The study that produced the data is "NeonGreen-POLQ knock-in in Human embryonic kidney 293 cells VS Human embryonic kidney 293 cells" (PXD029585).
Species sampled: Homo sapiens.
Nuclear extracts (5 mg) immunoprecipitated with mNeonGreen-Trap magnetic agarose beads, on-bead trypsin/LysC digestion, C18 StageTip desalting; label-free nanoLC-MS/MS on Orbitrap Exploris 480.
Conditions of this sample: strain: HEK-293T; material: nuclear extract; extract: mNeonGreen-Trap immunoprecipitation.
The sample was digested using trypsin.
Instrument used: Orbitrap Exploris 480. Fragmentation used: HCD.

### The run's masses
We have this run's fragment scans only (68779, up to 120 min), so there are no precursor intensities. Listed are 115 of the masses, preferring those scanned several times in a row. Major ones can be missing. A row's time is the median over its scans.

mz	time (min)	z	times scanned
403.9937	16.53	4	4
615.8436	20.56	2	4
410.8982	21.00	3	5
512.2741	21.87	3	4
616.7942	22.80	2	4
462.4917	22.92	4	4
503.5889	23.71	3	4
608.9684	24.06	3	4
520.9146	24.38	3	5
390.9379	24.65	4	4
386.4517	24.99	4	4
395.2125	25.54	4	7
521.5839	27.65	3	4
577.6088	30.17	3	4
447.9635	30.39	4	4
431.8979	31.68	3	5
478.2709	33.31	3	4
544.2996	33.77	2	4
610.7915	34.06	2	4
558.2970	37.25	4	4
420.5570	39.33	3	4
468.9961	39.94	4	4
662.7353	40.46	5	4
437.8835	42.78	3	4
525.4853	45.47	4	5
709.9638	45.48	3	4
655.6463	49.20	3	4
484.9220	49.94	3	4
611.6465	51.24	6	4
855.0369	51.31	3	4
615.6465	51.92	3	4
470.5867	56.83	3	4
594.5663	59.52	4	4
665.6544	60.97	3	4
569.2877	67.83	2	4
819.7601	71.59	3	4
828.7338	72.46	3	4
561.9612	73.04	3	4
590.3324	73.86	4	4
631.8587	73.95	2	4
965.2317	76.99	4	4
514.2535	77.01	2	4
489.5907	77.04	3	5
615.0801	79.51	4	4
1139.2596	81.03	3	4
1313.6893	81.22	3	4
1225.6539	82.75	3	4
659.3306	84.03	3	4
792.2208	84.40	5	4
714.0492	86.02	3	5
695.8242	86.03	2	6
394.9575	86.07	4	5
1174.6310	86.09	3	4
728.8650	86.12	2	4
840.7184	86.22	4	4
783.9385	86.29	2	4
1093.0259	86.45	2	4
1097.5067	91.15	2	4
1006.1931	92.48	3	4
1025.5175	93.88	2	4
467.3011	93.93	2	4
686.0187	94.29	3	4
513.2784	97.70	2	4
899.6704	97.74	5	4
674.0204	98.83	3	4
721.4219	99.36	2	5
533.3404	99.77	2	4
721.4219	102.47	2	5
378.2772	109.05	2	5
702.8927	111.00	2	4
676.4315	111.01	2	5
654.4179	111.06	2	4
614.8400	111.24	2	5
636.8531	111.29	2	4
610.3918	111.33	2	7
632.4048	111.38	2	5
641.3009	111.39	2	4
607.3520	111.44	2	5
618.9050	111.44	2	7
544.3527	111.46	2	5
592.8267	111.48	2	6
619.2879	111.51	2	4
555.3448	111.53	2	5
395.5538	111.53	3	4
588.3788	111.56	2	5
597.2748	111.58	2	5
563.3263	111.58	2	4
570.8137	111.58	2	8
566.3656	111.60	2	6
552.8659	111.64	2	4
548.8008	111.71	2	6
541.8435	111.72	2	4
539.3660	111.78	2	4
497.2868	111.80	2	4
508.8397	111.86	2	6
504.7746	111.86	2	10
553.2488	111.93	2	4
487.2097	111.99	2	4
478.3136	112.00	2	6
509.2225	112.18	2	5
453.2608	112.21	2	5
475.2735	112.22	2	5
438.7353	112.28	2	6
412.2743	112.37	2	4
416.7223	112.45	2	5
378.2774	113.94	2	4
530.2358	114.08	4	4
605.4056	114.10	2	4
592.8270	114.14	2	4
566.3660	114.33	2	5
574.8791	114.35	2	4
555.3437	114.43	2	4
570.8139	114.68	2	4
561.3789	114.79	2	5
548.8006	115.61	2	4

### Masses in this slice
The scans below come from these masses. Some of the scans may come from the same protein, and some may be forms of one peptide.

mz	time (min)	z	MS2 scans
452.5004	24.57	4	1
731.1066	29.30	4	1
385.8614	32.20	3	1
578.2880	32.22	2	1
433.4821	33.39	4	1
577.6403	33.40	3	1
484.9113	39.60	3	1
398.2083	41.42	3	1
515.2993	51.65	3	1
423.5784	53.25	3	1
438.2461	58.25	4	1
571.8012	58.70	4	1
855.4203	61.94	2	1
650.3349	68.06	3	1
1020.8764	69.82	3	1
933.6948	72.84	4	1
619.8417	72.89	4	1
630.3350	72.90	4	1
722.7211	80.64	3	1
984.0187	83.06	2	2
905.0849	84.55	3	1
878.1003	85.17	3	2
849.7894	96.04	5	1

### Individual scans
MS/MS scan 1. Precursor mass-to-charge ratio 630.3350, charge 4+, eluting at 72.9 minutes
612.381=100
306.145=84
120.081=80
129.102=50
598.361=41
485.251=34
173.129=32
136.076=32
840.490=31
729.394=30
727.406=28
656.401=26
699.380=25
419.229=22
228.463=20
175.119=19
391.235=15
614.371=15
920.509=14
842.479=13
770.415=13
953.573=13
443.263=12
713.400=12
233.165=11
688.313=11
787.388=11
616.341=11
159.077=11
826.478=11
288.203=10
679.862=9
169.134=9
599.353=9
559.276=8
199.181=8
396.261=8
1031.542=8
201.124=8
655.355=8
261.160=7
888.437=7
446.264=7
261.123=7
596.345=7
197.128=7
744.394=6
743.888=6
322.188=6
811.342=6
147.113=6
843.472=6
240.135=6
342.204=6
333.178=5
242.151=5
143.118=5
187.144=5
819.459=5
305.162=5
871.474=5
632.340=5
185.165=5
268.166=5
Matched peaks:
y1 +R: 175.119
y2 +F: 322.188
y3 +Y: 485.251
y5 +TL: 699.380
y6 +A: 770.415
y7 +T: 871.474
b2 +SL: 201.124
b7: 811.342
y2-NH3: 305.162
a2: 173.129
immonium F: 120.081
immonium Y: 136.076
First choice: SLKDEDVLQKLPVGTTATLYFR + an aluminium ion in place of three protons (+23.958 Da) (site open)
Chance of being right: 40%
Runners-up: nothing close
Protein: Very-long-chain enoyl-CoA reductase (TECR, Q9NZ01), if the peptide is right

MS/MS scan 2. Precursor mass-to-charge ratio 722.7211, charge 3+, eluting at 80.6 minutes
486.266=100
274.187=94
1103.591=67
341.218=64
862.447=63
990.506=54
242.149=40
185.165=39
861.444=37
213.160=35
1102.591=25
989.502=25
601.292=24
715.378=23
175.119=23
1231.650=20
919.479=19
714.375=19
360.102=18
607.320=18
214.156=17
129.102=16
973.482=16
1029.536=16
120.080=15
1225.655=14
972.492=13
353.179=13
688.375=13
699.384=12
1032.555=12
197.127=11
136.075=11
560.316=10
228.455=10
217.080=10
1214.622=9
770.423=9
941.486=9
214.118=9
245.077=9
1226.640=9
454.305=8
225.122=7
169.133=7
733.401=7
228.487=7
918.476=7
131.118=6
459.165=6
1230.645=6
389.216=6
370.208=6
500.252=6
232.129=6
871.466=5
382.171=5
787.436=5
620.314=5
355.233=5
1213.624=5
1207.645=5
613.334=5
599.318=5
Matched peaks:
y1 +R: 175.119
y5: 699.384
y6 +A: 770.423
y7 +T: 871.466
y9 +GT: 1029.536
y11 +PV: 1225.655
y11²⁺: 613.334
b2 +DE: 245.077
b3 +D: 360.102
b4 +V: 459.165
b8: 941.486
y11-H2O: 1207.645
b10-H2O²⁺: 560.316
a2: 217.080
immonium F: 120.080
immonium Y: 136.075
First choice: DEDVLQKLPVGTTATLYFR
Chance of being right: 90%
Runners-up: nothing close
Protein: Very-long-chain enoyl-CoA reductase (TECR, Q9NZ01)

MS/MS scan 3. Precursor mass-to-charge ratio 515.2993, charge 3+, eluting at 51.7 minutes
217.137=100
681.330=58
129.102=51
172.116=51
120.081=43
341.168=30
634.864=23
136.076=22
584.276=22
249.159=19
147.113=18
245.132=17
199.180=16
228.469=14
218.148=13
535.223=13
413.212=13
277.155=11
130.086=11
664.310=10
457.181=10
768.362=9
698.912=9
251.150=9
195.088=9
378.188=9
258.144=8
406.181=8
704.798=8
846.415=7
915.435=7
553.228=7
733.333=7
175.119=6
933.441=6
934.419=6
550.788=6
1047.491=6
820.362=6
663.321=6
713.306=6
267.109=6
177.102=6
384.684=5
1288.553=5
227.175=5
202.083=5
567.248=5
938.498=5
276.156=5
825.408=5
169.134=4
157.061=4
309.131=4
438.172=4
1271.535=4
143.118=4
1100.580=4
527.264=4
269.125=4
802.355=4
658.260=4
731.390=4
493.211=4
Matched peaks:
y1 +K: 147.113
y2 +A: 218.148
y11²⁺: 634.864
y12²⁺ +K: 698.912
b9: 1100.580
b9²⁺: 550.788
y1-H2O: 129.102
y1-NH3: 130.086
immonium F: 120.081
First choice: FKARPELEELLAK
Chance of being right: 90%
Runners-up: nothing close
Protein: Large ribosomal subunit protein mL48 (MRPL48, Q96GC5)

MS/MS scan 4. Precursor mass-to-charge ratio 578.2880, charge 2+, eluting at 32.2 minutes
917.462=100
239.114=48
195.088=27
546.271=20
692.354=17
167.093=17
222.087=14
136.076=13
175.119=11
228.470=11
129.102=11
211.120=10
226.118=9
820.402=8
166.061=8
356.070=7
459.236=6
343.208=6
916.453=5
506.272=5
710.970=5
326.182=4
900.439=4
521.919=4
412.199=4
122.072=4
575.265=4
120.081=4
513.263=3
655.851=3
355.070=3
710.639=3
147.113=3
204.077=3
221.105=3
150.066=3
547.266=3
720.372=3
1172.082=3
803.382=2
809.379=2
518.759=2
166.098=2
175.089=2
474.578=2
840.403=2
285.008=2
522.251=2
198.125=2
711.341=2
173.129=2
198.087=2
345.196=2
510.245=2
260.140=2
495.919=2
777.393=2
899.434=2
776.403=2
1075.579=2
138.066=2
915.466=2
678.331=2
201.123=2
Matched peaks:
y1 +R: 175.119
y3 +PA: 343.208
y4 +Y: 506.272
y5 +W: 692.354
y6 +Q: 820.402
y7 +P: 917.462
y7²⁺: 459.236
b2 +TH: 239.114
y3-NH3: 326.182
y6-NH3: 803.382
y7-NH3: 900.439
b2-H2O: 221.105
a2: 211.120
int. PQ-CO: 198.125
int. PQ: 226.118
int. PQW: 412.199
int. PQWY: 575.265
immonium Y: 136.076
First choice: THPQWYPAR
Chance of being right: 99%
Runners-up: nothing close
Protein: Very-long-chain enoyl-CoA reductase (TECR, Q9NZ01)

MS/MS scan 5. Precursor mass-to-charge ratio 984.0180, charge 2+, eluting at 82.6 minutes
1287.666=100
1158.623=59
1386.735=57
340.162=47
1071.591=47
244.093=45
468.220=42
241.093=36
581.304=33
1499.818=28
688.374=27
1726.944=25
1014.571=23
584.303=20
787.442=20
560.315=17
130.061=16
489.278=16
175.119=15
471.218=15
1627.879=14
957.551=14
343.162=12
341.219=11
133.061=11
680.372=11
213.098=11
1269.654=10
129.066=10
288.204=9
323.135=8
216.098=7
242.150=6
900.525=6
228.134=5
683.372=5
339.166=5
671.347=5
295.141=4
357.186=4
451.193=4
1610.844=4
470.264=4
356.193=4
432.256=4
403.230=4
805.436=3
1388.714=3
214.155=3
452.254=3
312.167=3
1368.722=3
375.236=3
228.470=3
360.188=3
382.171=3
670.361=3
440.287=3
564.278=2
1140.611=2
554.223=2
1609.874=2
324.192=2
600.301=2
Matched peaks: no ion series assigned
First choice: unidentified

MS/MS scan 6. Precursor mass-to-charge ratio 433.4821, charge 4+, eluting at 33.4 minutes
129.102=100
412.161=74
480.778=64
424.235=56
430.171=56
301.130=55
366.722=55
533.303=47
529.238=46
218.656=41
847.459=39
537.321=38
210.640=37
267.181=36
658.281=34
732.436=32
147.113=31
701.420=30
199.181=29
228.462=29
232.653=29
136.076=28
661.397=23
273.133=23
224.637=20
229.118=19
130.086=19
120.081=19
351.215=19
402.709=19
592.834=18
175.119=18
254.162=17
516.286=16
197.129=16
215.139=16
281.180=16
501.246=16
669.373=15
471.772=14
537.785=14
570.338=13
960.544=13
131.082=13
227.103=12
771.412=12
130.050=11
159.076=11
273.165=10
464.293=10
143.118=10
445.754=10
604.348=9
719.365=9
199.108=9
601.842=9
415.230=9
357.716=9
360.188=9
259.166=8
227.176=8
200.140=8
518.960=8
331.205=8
Matched peaks:
y1 +K: 147.113
y4 +TRE: 533.303
y5 +K: 661.397
y5²⁺: 331.205
y6 +A: 732.436
y6²⁺: 366.722
y7 +D: 847.459
y7²⁺: 424.235
y8 +L: 960.544
y8²⁺: 480.778
y9²⁺ +I: 537.321
y10²⁺ +E: 601.842
b2 +HY: 301.130
b3 +E: 430.171
b4 +V: 529.238
b5 +E: 658.281
y1-H2O: 129.102
y1-NH3: 130.086
y3-NH3: 415.230
y4-NH3: 516.286
y6-H2O²⁺: 357.716
y8-H2O²⁺: 471.772
y10-H2O²⁺: 592.834
b3-H2O: 412.161
a2: 273.133
a4: 501.246
int. IL-CO: 199.181
int. AK: 200.140
int. IL: 227.176
int. EV: 229.118
immonium Y: 136.076
First choice: HYEVEILDAKTREK
Chance of being right: 99%
Runners-up: nothing close
Protein: Very-long-chain enoyl-CoA reductase (TECR, Q9NZ01)

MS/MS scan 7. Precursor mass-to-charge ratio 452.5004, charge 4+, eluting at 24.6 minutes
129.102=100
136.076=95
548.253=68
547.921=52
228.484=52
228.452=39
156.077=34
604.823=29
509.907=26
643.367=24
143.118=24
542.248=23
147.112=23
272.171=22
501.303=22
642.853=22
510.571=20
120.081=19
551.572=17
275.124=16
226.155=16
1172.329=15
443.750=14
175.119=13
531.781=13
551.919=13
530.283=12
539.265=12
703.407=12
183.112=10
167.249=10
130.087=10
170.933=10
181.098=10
Matched peaks: no ion series assigned
First choice: unknown

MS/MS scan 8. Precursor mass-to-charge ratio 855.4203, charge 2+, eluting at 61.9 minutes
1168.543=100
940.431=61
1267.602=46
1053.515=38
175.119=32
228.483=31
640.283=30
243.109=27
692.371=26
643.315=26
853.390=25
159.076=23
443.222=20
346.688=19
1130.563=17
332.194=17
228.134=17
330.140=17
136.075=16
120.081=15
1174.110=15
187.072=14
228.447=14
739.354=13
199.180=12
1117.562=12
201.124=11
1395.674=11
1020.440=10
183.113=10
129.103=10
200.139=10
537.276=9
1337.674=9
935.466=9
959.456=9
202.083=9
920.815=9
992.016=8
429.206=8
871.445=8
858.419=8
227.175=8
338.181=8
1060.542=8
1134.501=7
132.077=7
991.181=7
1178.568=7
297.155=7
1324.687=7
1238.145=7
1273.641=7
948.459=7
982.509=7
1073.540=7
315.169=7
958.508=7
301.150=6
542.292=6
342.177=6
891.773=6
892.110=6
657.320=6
Matched peaks:
y1 +R: 175.119
y2 +Y: 338.181
y4 +AQ: 537.276
y5 +C: 640.283
y6 +V: 739.354
y7 +N: 853.390
y8 +S: 940.431
y9 +L: 1053.515
y10 +D: 1168.543
y11 +V: 1267.602
y12 +Q: 1395.674
b2 +IS: 201.124
b3 +N: 315.169
b4 +Q: 443.222
b5 +V: 542.292
b6 +D: 657.320
b2-H2O: 183.113
b3-H2O: 297.155
int. QV-CO: 200.139
int. SN: 202.083
int. QV: 228.134
int. NQ: 243.109
int. SNV: 301.150
int. SNQ: 330.140
int. NQV: 342.177
int. SNQV: 429.206
immonium Y: 136.075
First choice: ISNQVDLSNVCAQYR
Chance of being right: 99%
Runners-up: nothing close
Protein: Nuclear pore complex protein Nup155 (NUP155, O75694)

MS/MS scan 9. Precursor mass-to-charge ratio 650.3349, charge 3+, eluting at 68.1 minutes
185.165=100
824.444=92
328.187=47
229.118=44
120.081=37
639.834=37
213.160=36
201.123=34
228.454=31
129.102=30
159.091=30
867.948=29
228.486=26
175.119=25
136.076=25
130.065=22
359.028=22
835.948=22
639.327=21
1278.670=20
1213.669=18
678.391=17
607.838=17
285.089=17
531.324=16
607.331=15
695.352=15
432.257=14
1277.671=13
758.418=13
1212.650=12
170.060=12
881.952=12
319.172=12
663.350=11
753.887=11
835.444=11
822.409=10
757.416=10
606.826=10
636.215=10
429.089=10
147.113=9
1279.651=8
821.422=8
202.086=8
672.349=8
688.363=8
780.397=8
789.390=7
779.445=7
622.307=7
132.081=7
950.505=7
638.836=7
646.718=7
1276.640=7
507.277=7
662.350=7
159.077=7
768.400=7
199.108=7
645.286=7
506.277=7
Matched peaks:
y1 +R: 175.119
y3 +GS: 319.172
y4 +L: 432.257
y5 +V: 531.324
y6 +F: 678.391
y7 +T: 779.445
y12²⁺: 662.350
y15²⁺ +PAR: 824.444
y16²⁺ +D: 881.952
y9-NH3: 950.505
immonium F: 120.081
immonium W: 159.091
First choice: WDPARLNESTTFVLGSR
Chance of being right: 99%
Runners-up: nothing close
Protein: Deoxynucleotidyltransferase terminal-interacting protein 1 (DNTTIP1, Q9H147)

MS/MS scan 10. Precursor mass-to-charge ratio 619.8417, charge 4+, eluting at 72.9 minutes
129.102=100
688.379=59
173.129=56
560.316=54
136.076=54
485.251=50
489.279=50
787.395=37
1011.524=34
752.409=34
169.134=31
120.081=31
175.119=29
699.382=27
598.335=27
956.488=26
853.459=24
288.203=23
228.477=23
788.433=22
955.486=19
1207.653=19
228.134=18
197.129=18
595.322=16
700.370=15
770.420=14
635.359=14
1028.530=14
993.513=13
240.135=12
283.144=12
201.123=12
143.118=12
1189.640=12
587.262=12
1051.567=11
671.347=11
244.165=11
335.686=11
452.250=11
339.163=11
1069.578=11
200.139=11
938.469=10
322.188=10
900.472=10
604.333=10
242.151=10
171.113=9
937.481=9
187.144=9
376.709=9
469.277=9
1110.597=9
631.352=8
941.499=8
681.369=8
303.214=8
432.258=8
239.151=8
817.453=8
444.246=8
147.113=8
Matched peaks: no ion series assigned
First choice: not identified

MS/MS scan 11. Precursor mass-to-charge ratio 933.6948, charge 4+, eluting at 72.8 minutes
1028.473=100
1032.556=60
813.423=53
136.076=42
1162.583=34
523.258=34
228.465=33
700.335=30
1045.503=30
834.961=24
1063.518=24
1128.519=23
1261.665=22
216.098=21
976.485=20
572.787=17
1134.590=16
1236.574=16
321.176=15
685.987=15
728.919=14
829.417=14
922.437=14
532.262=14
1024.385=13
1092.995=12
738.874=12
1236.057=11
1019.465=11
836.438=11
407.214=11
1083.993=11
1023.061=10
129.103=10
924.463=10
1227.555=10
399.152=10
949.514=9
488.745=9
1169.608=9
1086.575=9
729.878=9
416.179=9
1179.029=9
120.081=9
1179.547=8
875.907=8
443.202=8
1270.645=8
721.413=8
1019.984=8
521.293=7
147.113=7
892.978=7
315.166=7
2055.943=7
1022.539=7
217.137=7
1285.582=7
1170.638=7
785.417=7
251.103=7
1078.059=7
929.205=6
Matched peaks:
y1 +K: 147.113
y3 +SS: 321.176
y5 +SL: 521.293
y7 +LS: 721.413
y8 +D: 836.438
y10 +PV: 1032.556
y11 +H: 1169.608
y12 +T: 1270.645
y17²⁺: 922.437
y19 +PD: 2055.943
y19²⁺: 1028.473
y19³⁺: 685.987
y20²⁺ +E: 1092.995
y21²⁺ +A: 1128.519
y22²⁺ +T: 1179.029
y23²⁺ +N: 1236.057
y24²⁺ +V: 1285.582
b4: 443.202
b7 +GSL: 700.335
b8 +L: 813.423
b8²⁺: 407.214
b9 +Y: 976.485
b9²⁺: 488.745
b10 +S: 1063.518
b10²⁺: 532.262
b11 +V: 1162.583
b12 +V: 1261.665
b14²⁺ +NT: 738.874
y1-H2O: 129.103
y19-H2O²⁺: 1019.465
y20-H2O²⁺: 1083.993
y23-NH3²⁺: 1227.555
b10-H2O: 1045.503
b10-H2O²⁺: 523.258
b11-H2O²⁺: 572.787
b14-H2O²⁺: 729.878
a11: 1134.590
precursor-H2O⁴⁺: 929.205
int. NT: 216.098
int. YS: 251.103
int. VNT: 315.166
int. PDAD: 399.152
int. NTAE: 416.179
immonium Y: 136.076
First choice: RNGDGSLLYSVVNTAEPDADEEETHPVDLSSLSSK
Chance of being right: 99%
Runners-up: nothing close
Protein: Bromodomain-containing protein 9 (BRD9, Q9H8M2)

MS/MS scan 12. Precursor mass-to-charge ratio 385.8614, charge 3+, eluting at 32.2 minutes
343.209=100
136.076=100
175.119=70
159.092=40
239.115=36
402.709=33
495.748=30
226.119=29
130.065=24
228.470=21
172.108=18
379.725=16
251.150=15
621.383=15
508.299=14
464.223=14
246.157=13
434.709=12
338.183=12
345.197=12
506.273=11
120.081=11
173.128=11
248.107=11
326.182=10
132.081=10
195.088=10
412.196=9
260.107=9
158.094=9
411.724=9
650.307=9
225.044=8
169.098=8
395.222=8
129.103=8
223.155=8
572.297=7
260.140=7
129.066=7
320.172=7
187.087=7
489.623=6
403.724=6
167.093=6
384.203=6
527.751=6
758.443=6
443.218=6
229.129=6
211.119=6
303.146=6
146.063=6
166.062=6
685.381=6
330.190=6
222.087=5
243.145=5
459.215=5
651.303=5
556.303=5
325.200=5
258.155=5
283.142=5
Same neutral mass as scan 4, in a different charge state and at about the same time. Recurring here: scan 4's b2, y1, y3 and y4.
Matched peaks:
y1 +R: 175.119
y2 +A: 246.157
y3 +P: 343.209
y3²⁺: 172.108
y4 +Y: 506.273
b2 +TH: 239.115
b4 +PQ: 464.223
b5 +W: 650.307
y1-NH3: 158.094
y2-NH3: 229.129
y3-H2O: 325.200
y3-NH3: 326.182
a2: 211.119
int. PA: 169.098
int. PQ: 226.119
int. PQW: 412.196
immonium Y: 136.076
immonium W: 159.092
First choice: THPQWYPAR
Chance of being right: 99%
Runners-up: nothing close
Protein: Very-long-chain enoyl-CoA reductase (TECR, Q9NZ01)

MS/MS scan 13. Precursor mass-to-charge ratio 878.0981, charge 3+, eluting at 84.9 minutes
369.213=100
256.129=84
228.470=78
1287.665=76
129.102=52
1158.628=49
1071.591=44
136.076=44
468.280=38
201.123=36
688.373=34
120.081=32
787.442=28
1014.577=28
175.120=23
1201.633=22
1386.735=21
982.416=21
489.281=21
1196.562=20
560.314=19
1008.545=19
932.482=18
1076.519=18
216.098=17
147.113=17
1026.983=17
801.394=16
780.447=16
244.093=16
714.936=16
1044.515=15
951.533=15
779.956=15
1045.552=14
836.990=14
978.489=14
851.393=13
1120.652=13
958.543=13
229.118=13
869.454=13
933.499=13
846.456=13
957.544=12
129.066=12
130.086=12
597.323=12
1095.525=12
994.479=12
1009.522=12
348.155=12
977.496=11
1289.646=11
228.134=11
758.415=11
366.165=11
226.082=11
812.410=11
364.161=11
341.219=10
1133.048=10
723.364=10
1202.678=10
Matched peaks:
y1 +K: 147.113
y8: 851.393
y10 +LM: 1095.525
y11 +T: 1196.562
y21³⁺: 801.394
b2 +EV: 229.118
y1-H2O: 129.102
y1-NH3: 130.086
a2: 201.123
First choice: EVPEHITEEELKTLMECVSNTAK via the M+2 peak
Chance of being right: 90%
Runners-up: nothing close
Protein: tRNA methyltransferase 10 homolog C (TRMT10C, Q7L0Y3)

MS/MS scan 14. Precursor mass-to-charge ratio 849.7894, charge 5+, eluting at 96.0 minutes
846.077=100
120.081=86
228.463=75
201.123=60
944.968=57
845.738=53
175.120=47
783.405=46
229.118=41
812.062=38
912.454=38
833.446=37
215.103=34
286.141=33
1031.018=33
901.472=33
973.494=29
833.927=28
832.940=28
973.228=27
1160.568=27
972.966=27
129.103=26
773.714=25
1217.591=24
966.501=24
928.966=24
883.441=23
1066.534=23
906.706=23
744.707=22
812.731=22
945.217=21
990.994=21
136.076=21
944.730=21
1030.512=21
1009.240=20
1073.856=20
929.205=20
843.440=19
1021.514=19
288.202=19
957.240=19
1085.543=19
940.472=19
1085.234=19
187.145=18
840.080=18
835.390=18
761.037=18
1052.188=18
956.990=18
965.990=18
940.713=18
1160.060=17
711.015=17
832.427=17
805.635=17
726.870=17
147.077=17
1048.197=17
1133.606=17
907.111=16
Matched peaks:
y1 +R: 175.120
y13²⁺: 726.870
y14²⁺ +L: 783.405
y15²⁺ +V: 832.940
y16²⁺ +H: 901.472
y17²⁺ +E: 965.990
y18²⁺ +E: 1030.512
y19³⁺ +A: 711.015
y20³⁺ +T: 744.707
y21²⁺ +S: 1160.060
y21³⁺: 773.714
y22²⁺ +D: 1217.591
y22³⁺: 812.062
y23³⁺ +T: 845.738
y24³⁺ +L: 883.441
y25³⁺ +S: 912.454
b2 +EV: 229.118
y17-H2O²⁺: 956.990
y18-H2O²⁺: 1021.514
a2: 201.123
immonium F: 120.081
y15²⁺ iso1: 833.446
y23³⁺ iso1: 846.077
y18²⁺ iso1: 1031.018
y21²⁺ iso1: 1160.568
First choice: EVISCMFEPEGNACSLTDSTAEEHVLALVEHAADEARDR
Chance of being right: 90%
Runners-up: nothing close
Protein: Bromodomain-containing protein 9 (BRD9, Q9H8M2)

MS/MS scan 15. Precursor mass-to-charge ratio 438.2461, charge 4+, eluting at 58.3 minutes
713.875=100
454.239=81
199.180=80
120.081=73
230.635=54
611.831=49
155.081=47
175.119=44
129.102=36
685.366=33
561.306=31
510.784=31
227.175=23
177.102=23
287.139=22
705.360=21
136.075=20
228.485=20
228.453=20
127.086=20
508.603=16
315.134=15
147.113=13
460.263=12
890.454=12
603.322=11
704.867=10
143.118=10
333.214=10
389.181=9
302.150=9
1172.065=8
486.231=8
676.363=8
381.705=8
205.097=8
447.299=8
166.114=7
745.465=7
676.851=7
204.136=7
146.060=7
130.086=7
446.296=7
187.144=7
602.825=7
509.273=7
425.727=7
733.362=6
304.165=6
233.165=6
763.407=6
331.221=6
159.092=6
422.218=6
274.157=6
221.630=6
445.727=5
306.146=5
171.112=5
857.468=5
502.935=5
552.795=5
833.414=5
Matched peaks:
y1 +R: 175.119
y2 +R: 331.221
y2²⁺: 166.114
y3 +E: 460.263
y3²⁺: 230.635
y6²⁺ +FKD: 425.727
y7²⁺ +G: 454.239
y8²⁺ +L: 510.784
y9²⁺ +T: 561.306
y10²⁺ +T: 611.831
y11²⁺ +F: 685.366
y12²⁺ +G: 713.875
y13³⁺ +P: 508.603
y13⁴⁺: 381.705
b2 +LL: 227.175
y3-H2O²⁺: 221.630
y7-NH3: 890.454
y7-NH3²⁺: 445.727
y9-NH3²⁺: 552.795
y10-H2O²⁺: 602.825
y10-NH3²⁺: 603.322
y11-H2O²⁺: 676.363
y11-NH3²⁺: 676.851
y12-H2O²⁺: 704.867
y12-NH3²⁺: 705.360
a2: 199.180
int. PG-CO: 127.086
int. LG-CO: 143.118
int. PG: 155.081
int. LG: 171.112
int. GF-CO: 177.102
int. GF: 205.097
int. PGF: 302.150
int. GFT: 306.146
immonium F: 120.081
First choice: LLPGFTTLGFKDERR
Chance of being right: 99%
Runners-up: nothing close
Protein: Bromodomain-containing protein 9 (BRD9, Q9H8M2)

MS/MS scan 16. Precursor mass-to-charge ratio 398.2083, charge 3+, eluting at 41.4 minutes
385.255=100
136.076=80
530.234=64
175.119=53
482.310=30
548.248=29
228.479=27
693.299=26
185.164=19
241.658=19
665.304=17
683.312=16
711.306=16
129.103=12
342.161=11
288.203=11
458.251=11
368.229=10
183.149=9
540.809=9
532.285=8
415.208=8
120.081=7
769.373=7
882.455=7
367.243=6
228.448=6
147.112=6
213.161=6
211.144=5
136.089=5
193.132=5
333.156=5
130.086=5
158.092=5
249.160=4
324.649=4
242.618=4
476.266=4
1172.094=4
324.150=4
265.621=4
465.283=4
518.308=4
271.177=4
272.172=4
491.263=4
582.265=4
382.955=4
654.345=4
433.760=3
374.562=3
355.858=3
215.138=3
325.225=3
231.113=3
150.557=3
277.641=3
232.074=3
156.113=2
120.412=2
Matched peaks:
y1 +R: 175.119
y2 +L: 288.203
y3 +P: 385.255
y3²⁺: 193.132
y4 +P: 482.310
y4²⁺: 241.658
y8²⁺: 532.285
b4: 548.248
b5 +Y: 711.306
y1-NH3: 158.092
y2-NH3: 271.177
y3-H2O: 367.243
y3-NH3: 368.229
y4-NH3: 465.283
b3-H2O: 415.208
b4-H2O: 530.234
b4-H2O²⁺: 265.621
b5-H2O: 693.299
a5: 683.312
int. PL-CO: 183.149
int. PL: 211.144
int. FRDY: 582.265
immonium F: 120.081
immonium Y: 136.076
First choice: EFRDYPPLR
Chance of being right: 99%
Runners-up: nothing close
Protein: Very-long-chain enoyl-CoA reductase (TECR, Q9NZ01)

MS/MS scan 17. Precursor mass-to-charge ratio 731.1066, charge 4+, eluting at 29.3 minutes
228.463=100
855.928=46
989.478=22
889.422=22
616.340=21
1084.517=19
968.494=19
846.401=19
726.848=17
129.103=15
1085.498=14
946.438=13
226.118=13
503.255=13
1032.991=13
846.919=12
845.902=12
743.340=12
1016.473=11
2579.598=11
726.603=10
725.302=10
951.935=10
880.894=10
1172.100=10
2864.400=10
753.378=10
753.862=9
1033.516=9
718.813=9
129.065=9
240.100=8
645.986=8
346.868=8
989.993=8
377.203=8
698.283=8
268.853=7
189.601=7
Matched peaks:
y5: 503.255
y6 +L: 616.340
y7²⁺ +H: 377.203
y15²⁺: 845.902
y16²⁺ +S: 889.422
y18²⁺ +SL: 989.478
y19²⁺ +S: 1032.991
b8: 743.340
b19²⁺: 951.935
b21²⁺ +QH: 1084.517
y16-NH3²⁺: 880.894
precursor-NH3⁴⁺: 726.603
precursor-NH3⁴⁺ iso1: 726.848
y15²⁺ iso1: 846.401
First choice: GGSRPSSNLSSLSNASERDQHHLGSPSR via the M+1 peak
Chance of being right: 90%
Runners-up: nothing close
Protein: Bromodomain-containing protein 9 (BRD9, Q9H8M2)

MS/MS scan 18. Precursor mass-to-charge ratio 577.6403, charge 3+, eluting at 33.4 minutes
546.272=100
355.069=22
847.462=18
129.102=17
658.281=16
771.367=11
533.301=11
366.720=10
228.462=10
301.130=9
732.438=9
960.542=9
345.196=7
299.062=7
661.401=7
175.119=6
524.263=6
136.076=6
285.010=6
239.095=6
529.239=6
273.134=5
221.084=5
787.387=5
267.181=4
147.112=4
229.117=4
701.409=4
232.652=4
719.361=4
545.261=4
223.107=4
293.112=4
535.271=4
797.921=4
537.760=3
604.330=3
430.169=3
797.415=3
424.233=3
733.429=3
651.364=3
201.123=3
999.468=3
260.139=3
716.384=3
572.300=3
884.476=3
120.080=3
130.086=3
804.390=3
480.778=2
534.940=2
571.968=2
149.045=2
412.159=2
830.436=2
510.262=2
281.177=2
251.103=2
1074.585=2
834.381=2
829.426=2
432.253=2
The same neutral mass as scan 6, at another charge and at about the same time. Recurring here: scan 6's y4, y5, y6, y6²⁺, y7, y7²⁺, y8 and y8²⁺.
Matched peaks:
y1 +K: 147.112
y3 +RE: 432.253
y4 +T: 533.301
y5 +K: 661.401
y6 +A: 732.438
y6²⁺: 366.720
y7 +D: 847.462
y7²⁺: 424.233
y8 +L: 960.542
y8²⁺: 480.778
y11²⁺ +VEI: 651.364
y13²⁺ +YE: 797.415
b2 +HY: 301.130
b3 +E: 430.169
b4 +V: 529.239
b5 +E: 658.281
b6 +I: 771.367
b8 +LD: 999.468
y1-H2O: 129.102
y1-NH3: 130.086
y7-NH3: 830.436
b3-H2O: 412.159
a2: 273.134
precursor-NH3³⁺: 571.968
immonium Y: 136.076
precursor-NH3³⁺ iso1: 572.300
y13²⁺ iso1: 797.921
First choice: HYEVEILDAKTREK
Chance of being right: 99%
Runners-up: nothing close
Protein: Very-long-chain enoyl-CoA reductase (TECR, Q9NZ01)

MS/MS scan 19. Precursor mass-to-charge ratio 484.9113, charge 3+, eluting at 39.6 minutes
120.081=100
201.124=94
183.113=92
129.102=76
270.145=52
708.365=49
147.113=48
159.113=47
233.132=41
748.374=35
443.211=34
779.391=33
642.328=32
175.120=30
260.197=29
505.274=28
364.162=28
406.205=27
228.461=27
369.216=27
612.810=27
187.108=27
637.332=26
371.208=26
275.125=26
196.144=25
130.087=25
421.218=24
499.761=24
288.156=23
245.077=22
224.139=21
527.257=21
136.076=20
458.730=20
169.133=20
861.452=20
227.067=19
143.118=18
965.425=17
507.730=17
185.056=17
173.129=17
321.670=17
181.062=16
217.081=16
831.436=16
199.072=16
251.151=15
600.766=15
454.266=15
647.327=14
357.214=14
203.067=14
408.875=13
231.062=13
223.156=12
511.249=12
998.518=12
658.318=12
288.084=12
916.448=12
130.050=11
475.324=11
Matched peaks:
y1 +K: 147.113
y2 +L: 260.197
y5 +EEE: 647.327
y6 +T: 748.374
y7 +I: 861.452
y8 +H: 998.518
y8²⁺: 499.761
y10²⁺ +PE: 612.810
y10³⁺: 408.875
y1-H2O: 129.102
y1-NH3: 130.087
a2: 201.124
First choice: EVPEHITEEELK
Chance of being right: 99%
Runners-up: nothing close
Protein: tRNA methyltransferase 10 homolog C (TRMT10C, Q7L0Y3)
Probably co-isolated: SVTVVEDDEDEDGDDLLHHHHVSGSR (6+), giving y1 175.120, b2 187.108, b3 288.156, y4 406.205, y5 505.274, y6 642.328, y7 779.391, y8 916.448

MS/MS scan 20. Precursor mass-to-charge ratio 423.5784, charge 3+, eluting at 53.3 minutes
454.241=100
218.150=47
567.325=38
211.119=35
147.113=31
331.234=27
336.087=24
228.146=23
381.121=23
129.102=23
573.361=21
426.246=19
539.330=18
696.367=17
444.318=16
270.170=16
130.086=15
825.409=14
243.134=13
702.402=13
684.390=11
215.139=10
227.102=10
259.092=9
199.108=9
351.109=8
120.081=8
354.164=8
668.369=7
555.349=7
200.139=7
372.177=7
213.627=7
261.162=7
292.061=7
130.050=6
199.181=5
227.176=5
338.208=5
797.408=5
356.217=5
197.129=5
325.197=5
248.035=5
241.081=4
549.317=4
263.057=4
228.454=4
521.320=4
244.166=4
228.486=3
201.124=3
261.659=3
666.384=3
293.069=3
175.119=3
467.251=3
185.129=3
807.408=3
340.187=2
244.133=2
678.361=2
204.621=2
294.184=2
Against scan 3, the neutral mass is about 275.16 Da lighter. The peaks in common include that scan's y1 and y2. Moved by the same mass: that scan's b9 to 825.409 (b7 here).
Matched peaks:
y1 +K: 147.113
y2 +A: 218.150
y3 +L: 331.234
y4 +L: 444.318
y5 +E: 573.361
y6 +E: 702.402
b2 +AR: 228.146
b3 +P: 325.197
b4 +E: 454.241
b5 +L: 567.325
b6 +E: 696.367
b7 +E: 825.409
y1-H2O: 129.102
y1-NH3: 130.086
y2-H2O: 200.139
y2-NH3: 201.124
y5-H2O: 555.349
y6-H2O: 684.390
b2-NH3: 211.119
b5-H2O: 549.317
b6-H2O: 678.361
a4: 426.246
a5: 539.330
a6: 668.369
int. LA: 185.129
int. PE-CO: 199.108
int. LL-CO: 199.181
int. EL-CO: 215.139
int. PE: 227.102
int. LL: 227.176
int. EE-H2O: 241.081
int. EL: 243.134
int. EE: 259.092
int. ELL-H2O: 338.208
int. PEL: 340.187
int. ELE-H2O: 354.164
int. ELL: 356.217
int. ELE: 372.177
First choice: ARPELEELLAK
Chance of being right: 99%
Runners-up: nothing close
Protein: Large ribosomal subunit protein mL48 (MRPL48, Q96GC5)

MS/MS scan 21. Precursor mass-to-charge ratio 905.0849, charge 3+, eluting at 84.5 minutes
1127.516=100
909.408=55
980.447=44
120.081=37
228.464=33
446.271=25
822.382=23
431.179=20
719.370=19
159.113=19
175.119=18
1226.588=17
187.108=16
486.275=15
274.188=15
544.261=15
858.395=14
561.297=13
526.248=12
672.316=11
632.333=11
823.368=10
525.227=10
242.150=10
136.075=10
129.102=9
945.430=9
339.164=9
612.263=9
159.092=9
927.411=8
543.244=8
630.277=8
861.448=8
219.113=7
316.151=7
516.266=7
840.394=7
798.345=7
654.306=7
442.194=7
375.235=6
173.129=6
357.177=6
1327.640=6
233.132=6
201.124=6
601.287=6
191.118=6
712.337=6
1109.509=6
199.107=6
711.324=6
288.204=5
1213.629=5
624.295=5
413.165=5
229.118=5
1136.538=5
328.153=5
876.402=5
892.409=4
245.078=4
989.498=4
Matched peaks:
y1 +R: 175.119
y2 +I: 288.204
y3 +S: 375.235
y4 +A: 446.271
y5 +D: 561.297
y6 +A: 632.333
y7 +S: 719.370
y8 +C: 822.382
y9 +S: 909.408
y10 +A: 980.447
y11 +F: 1127.516
y12 +V: 1226.588
y13 +T: 1327.640
b2 +SV: 187.108
b3 +E: 316.151
b4 +D: 431.179
b5 +L: 544.261
b6 +Q: 672.316
b7 +W: 858.395
b8 +S: 945.430
y11-H2O: 1109.509
y14-H2O²⁺: 712.337
y17-NH3²⁺: 876.402
b4-H2O: 413.165
b5-H2O: 526.248
b6-H2O: 654.306
b7-H2O: 840.394
b8-H2O: 927.411
a2: 159.113
a5: 516.266
int. TV-CO: 173.129
int. FA-CO: 191.118
int. PT: 199.107
int. TV: 201.124
int. FA: 219.113
int. VE: 229.118
int. LQ: 242.150
int. ED: 245.078
int. PTE: 328.153
int. DLQ: 357.177
int. PTEN: 442.194
int. PTENT: 543.244
immonium F: 120.081
immonium W: 159.092
First choice: SVEDLQWSPTENTVFASCSADASIR
Chance of being right: 99%
Runners-up: nothing close
Protein: Glutamate-rich WD repeat-containing protein 1 (GRWD1, Q9BQ67)

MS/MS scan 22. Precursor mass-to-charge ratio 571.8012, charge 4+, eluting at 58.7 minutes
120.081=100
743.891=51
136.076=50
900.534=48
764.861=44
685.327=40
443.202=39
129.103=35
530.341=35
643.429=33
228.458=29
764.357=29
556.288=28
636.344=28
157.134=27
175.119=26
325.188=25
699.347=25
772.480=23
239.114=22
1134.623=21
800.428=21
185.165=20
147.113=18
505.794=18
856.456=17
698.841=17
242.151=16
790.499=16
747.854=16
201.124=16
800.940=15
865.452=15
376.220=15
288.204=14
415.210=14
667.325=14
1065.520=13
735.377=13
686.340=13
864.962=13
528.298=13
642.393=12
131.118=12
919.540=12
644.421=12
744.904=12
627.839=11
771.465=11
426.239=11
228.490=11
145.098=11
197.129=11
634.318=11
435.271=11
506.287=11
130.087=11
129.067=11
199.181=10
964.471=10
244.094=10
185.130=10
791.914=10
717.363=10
Matched peaks:
y1 +K: 147.113
y4 +NRL: 530.341
y5 +I: 643.429
y6 +F: 790.499
y7 +E: 919.540
y9 +SQ: 1134.623
y10²⁺ +H: 636.344
y12²⁺ +SQ: 743.891
y13²⁺ +I: 800.428
y14²⁺ +E: 864.962
b2 +HT: 239.114
b4 +GF: 443.202
b5 +L: 556.288
b6 +E: 685.327
b13²⁺: 747.854
y1-H2O: 129.103
y1-NH3: 130.087
y10-NH3²⁺: 627.839
y12-NH3²⁺: 735.377
y13-NH3²⁺: 791.914
y14-NH3²⁺: 856.456
b6-H2O: 667.325
a4: 415.210
int. IS: 201.124
immonium F: 120.081
First choice: HTGFLEISQHSQEFINRLK
Chance of being right: 99%
Runners-up: nothing close
Protein: tRNA methyltransferase 10 homolog C (TRMT10C, Q7L0Y3)

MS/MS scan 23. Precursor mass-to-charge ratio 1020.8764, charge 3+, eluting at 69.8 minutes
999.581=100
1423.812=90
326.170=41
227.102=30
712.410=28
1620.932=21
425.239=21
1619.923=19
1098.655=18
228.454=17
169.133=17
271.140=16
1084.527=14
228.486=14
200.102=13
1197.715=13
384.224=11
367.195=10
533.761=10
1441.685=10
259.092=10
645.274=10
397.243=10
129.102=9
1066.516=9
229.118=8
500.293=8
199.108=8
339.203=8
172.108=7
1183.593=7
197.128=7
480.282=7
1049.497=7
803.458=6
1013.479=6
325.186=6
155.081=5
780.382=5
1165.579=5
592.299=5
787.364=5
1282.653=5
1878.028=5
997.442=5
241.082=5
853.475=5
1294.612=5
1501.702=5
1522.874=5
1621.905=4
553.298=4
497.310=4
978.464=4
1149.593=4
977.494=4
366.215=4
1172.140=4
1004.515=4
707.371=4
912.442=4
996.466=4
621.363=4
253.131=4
Matched peaks:
y7: 803.458
y9 +PV: 999.581
y9²⁺: 500.293
y10 +V: 1098.655
y11 +V: 1197.715
y13 +PE: 1423.812
y13²⁺: 712.410
y14 +V: 1522.874
y15 +P: 1619.923
y17 +EE: 1878.028
y24²⁺: 1282.653
b2 +QA: 200.102
b3 +A: 271.140
b4 +L: 384.224
b5 +L: 497.310
b9: 912.442
b10 +T: 1013.479
b11 +A: 1084.527
b12 +V: 1183.593
b14 +EE: 1441.685
y1-H2O: 129.102
b3-H2O: 253.131
b4-H2O: 366.215
b4-NH3: 367.195
b5-NH3: 480.282
b8-NH3: 780.382
b10-NH3: 996.466
b11-H2O: 1066.516
b12-H2O: 1165.579
b13-H2O: 1294.612
a2: 172.108
int. PV-CO: 169.133
int. PV: 197.128
int. EP-CO: 199.108
int. EP: 227.102
int. VE: 229.118
int. EE-H2O: 241.082
int. EE: 259.092
int. PVQ: 325.186
int. EPV: 326.170
int. VPEV: 425.239
int. PVQVE: 553.298
int. PVPEVV: 621.363
y15 iso1: 1620.932
First choice: QAALLGNEDTAVEEPVPEVVPVQVETAKK
Chance of being right: 99%
Runners-up: nothing close
Protein: Bromodomain-containing protein 9 (BRD9, Q9H8M2)

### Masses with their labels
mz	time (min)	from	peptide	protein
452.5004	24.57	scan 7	unassigned	-
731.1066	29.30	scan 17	GGSRPSSNLSSLSNASERDQHHLGSPSR via the M+1 peak	BRD9
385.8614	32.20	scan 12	THPQWYPAR	TECR
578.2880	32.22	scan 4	THPQWYPAR	TECR
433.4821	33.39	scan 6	HYEVEILDAKTREK	TECR
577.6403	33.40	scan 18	HYEVEILDAKTREK	TECR
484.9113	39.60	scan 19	EVPEHITEEELK	TRMT10C
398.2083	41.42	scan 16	EFRDYPPLR	TECR
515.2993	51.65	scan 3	FKARPELEELLAK	MRPL48
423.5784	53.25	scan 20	ARPELEELLAK	MRPL48
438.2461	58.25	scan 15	LLPGFTTLGFKDERR	BRD9
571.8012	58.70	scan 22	HTGFLEISQHSQEFINRLK	TRMT10C
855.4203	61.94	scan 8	ISNQVDLSNVCAQYR	NUP155
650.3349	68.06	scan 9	WDPARLNESTTFVLGSR	DNTTIP1
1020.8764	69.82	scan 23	QAALLGNEDTAVEEPVPEVVPVQVETAKK	BRD9
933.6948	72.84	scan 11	RNGDGSLLYSVVNTAEPDADEEETHPVDLSSLSSK	BRD9
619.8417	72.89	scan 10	unassigned	-
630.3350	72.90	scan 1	SLKDEDVLQKLPVGTTATLYFR with an aluminium ion in place of three protons (+23.958 Da); the site is not settled (only a guess)	TECR, if the peptide is right
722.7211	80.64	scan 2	DEDVLQKLPVGTTATLYFR	TECR
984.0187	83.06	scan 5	unassigned	-
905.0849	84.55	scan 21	SVEDLQWSPTENTVFASCSADASIR	GRWD1
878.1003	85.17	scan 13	EVPEHITEEELKTLMECVSNTAK via the M+2 peak	TRMT10C
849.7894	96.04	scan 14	EVISCMFEPEGNACSLTDSTAEEHVLALVEHAADEARDR	BRD9

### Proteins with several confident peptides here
- Scans 2, 4, 6, 12, 16 and 18: 4 peptides of Very-long-chain enoyl-CoA reductase (TECR, Q9NZ01). These scans cover residues 3-16, 39-47, 61-79 and 292-300 of its 308 residues. Scan 1 may belong here too.
- Scans 3 and 20: 2 peptides of Large ribosomal subunit protein mL48 (MRPL48, Q96GC5). These scans cover residues 198-210 of its 212 residues.
- Scans 11, 14, 15, 17 and 23: 5 peptides of Bromodomain-containing protein 9 (BRD9, Q9H8M2). These scans cover residues 240-268, 275-313, 328-377 and 542-569 of its 597 residues.
- Scans 13, 19 and 22: 3 peptides of tRNA methyltransferase 10 homolog C (TRMT10C, Q7L0Y3). These scans cover residues 107-129 and 381-399 of its 403 residues.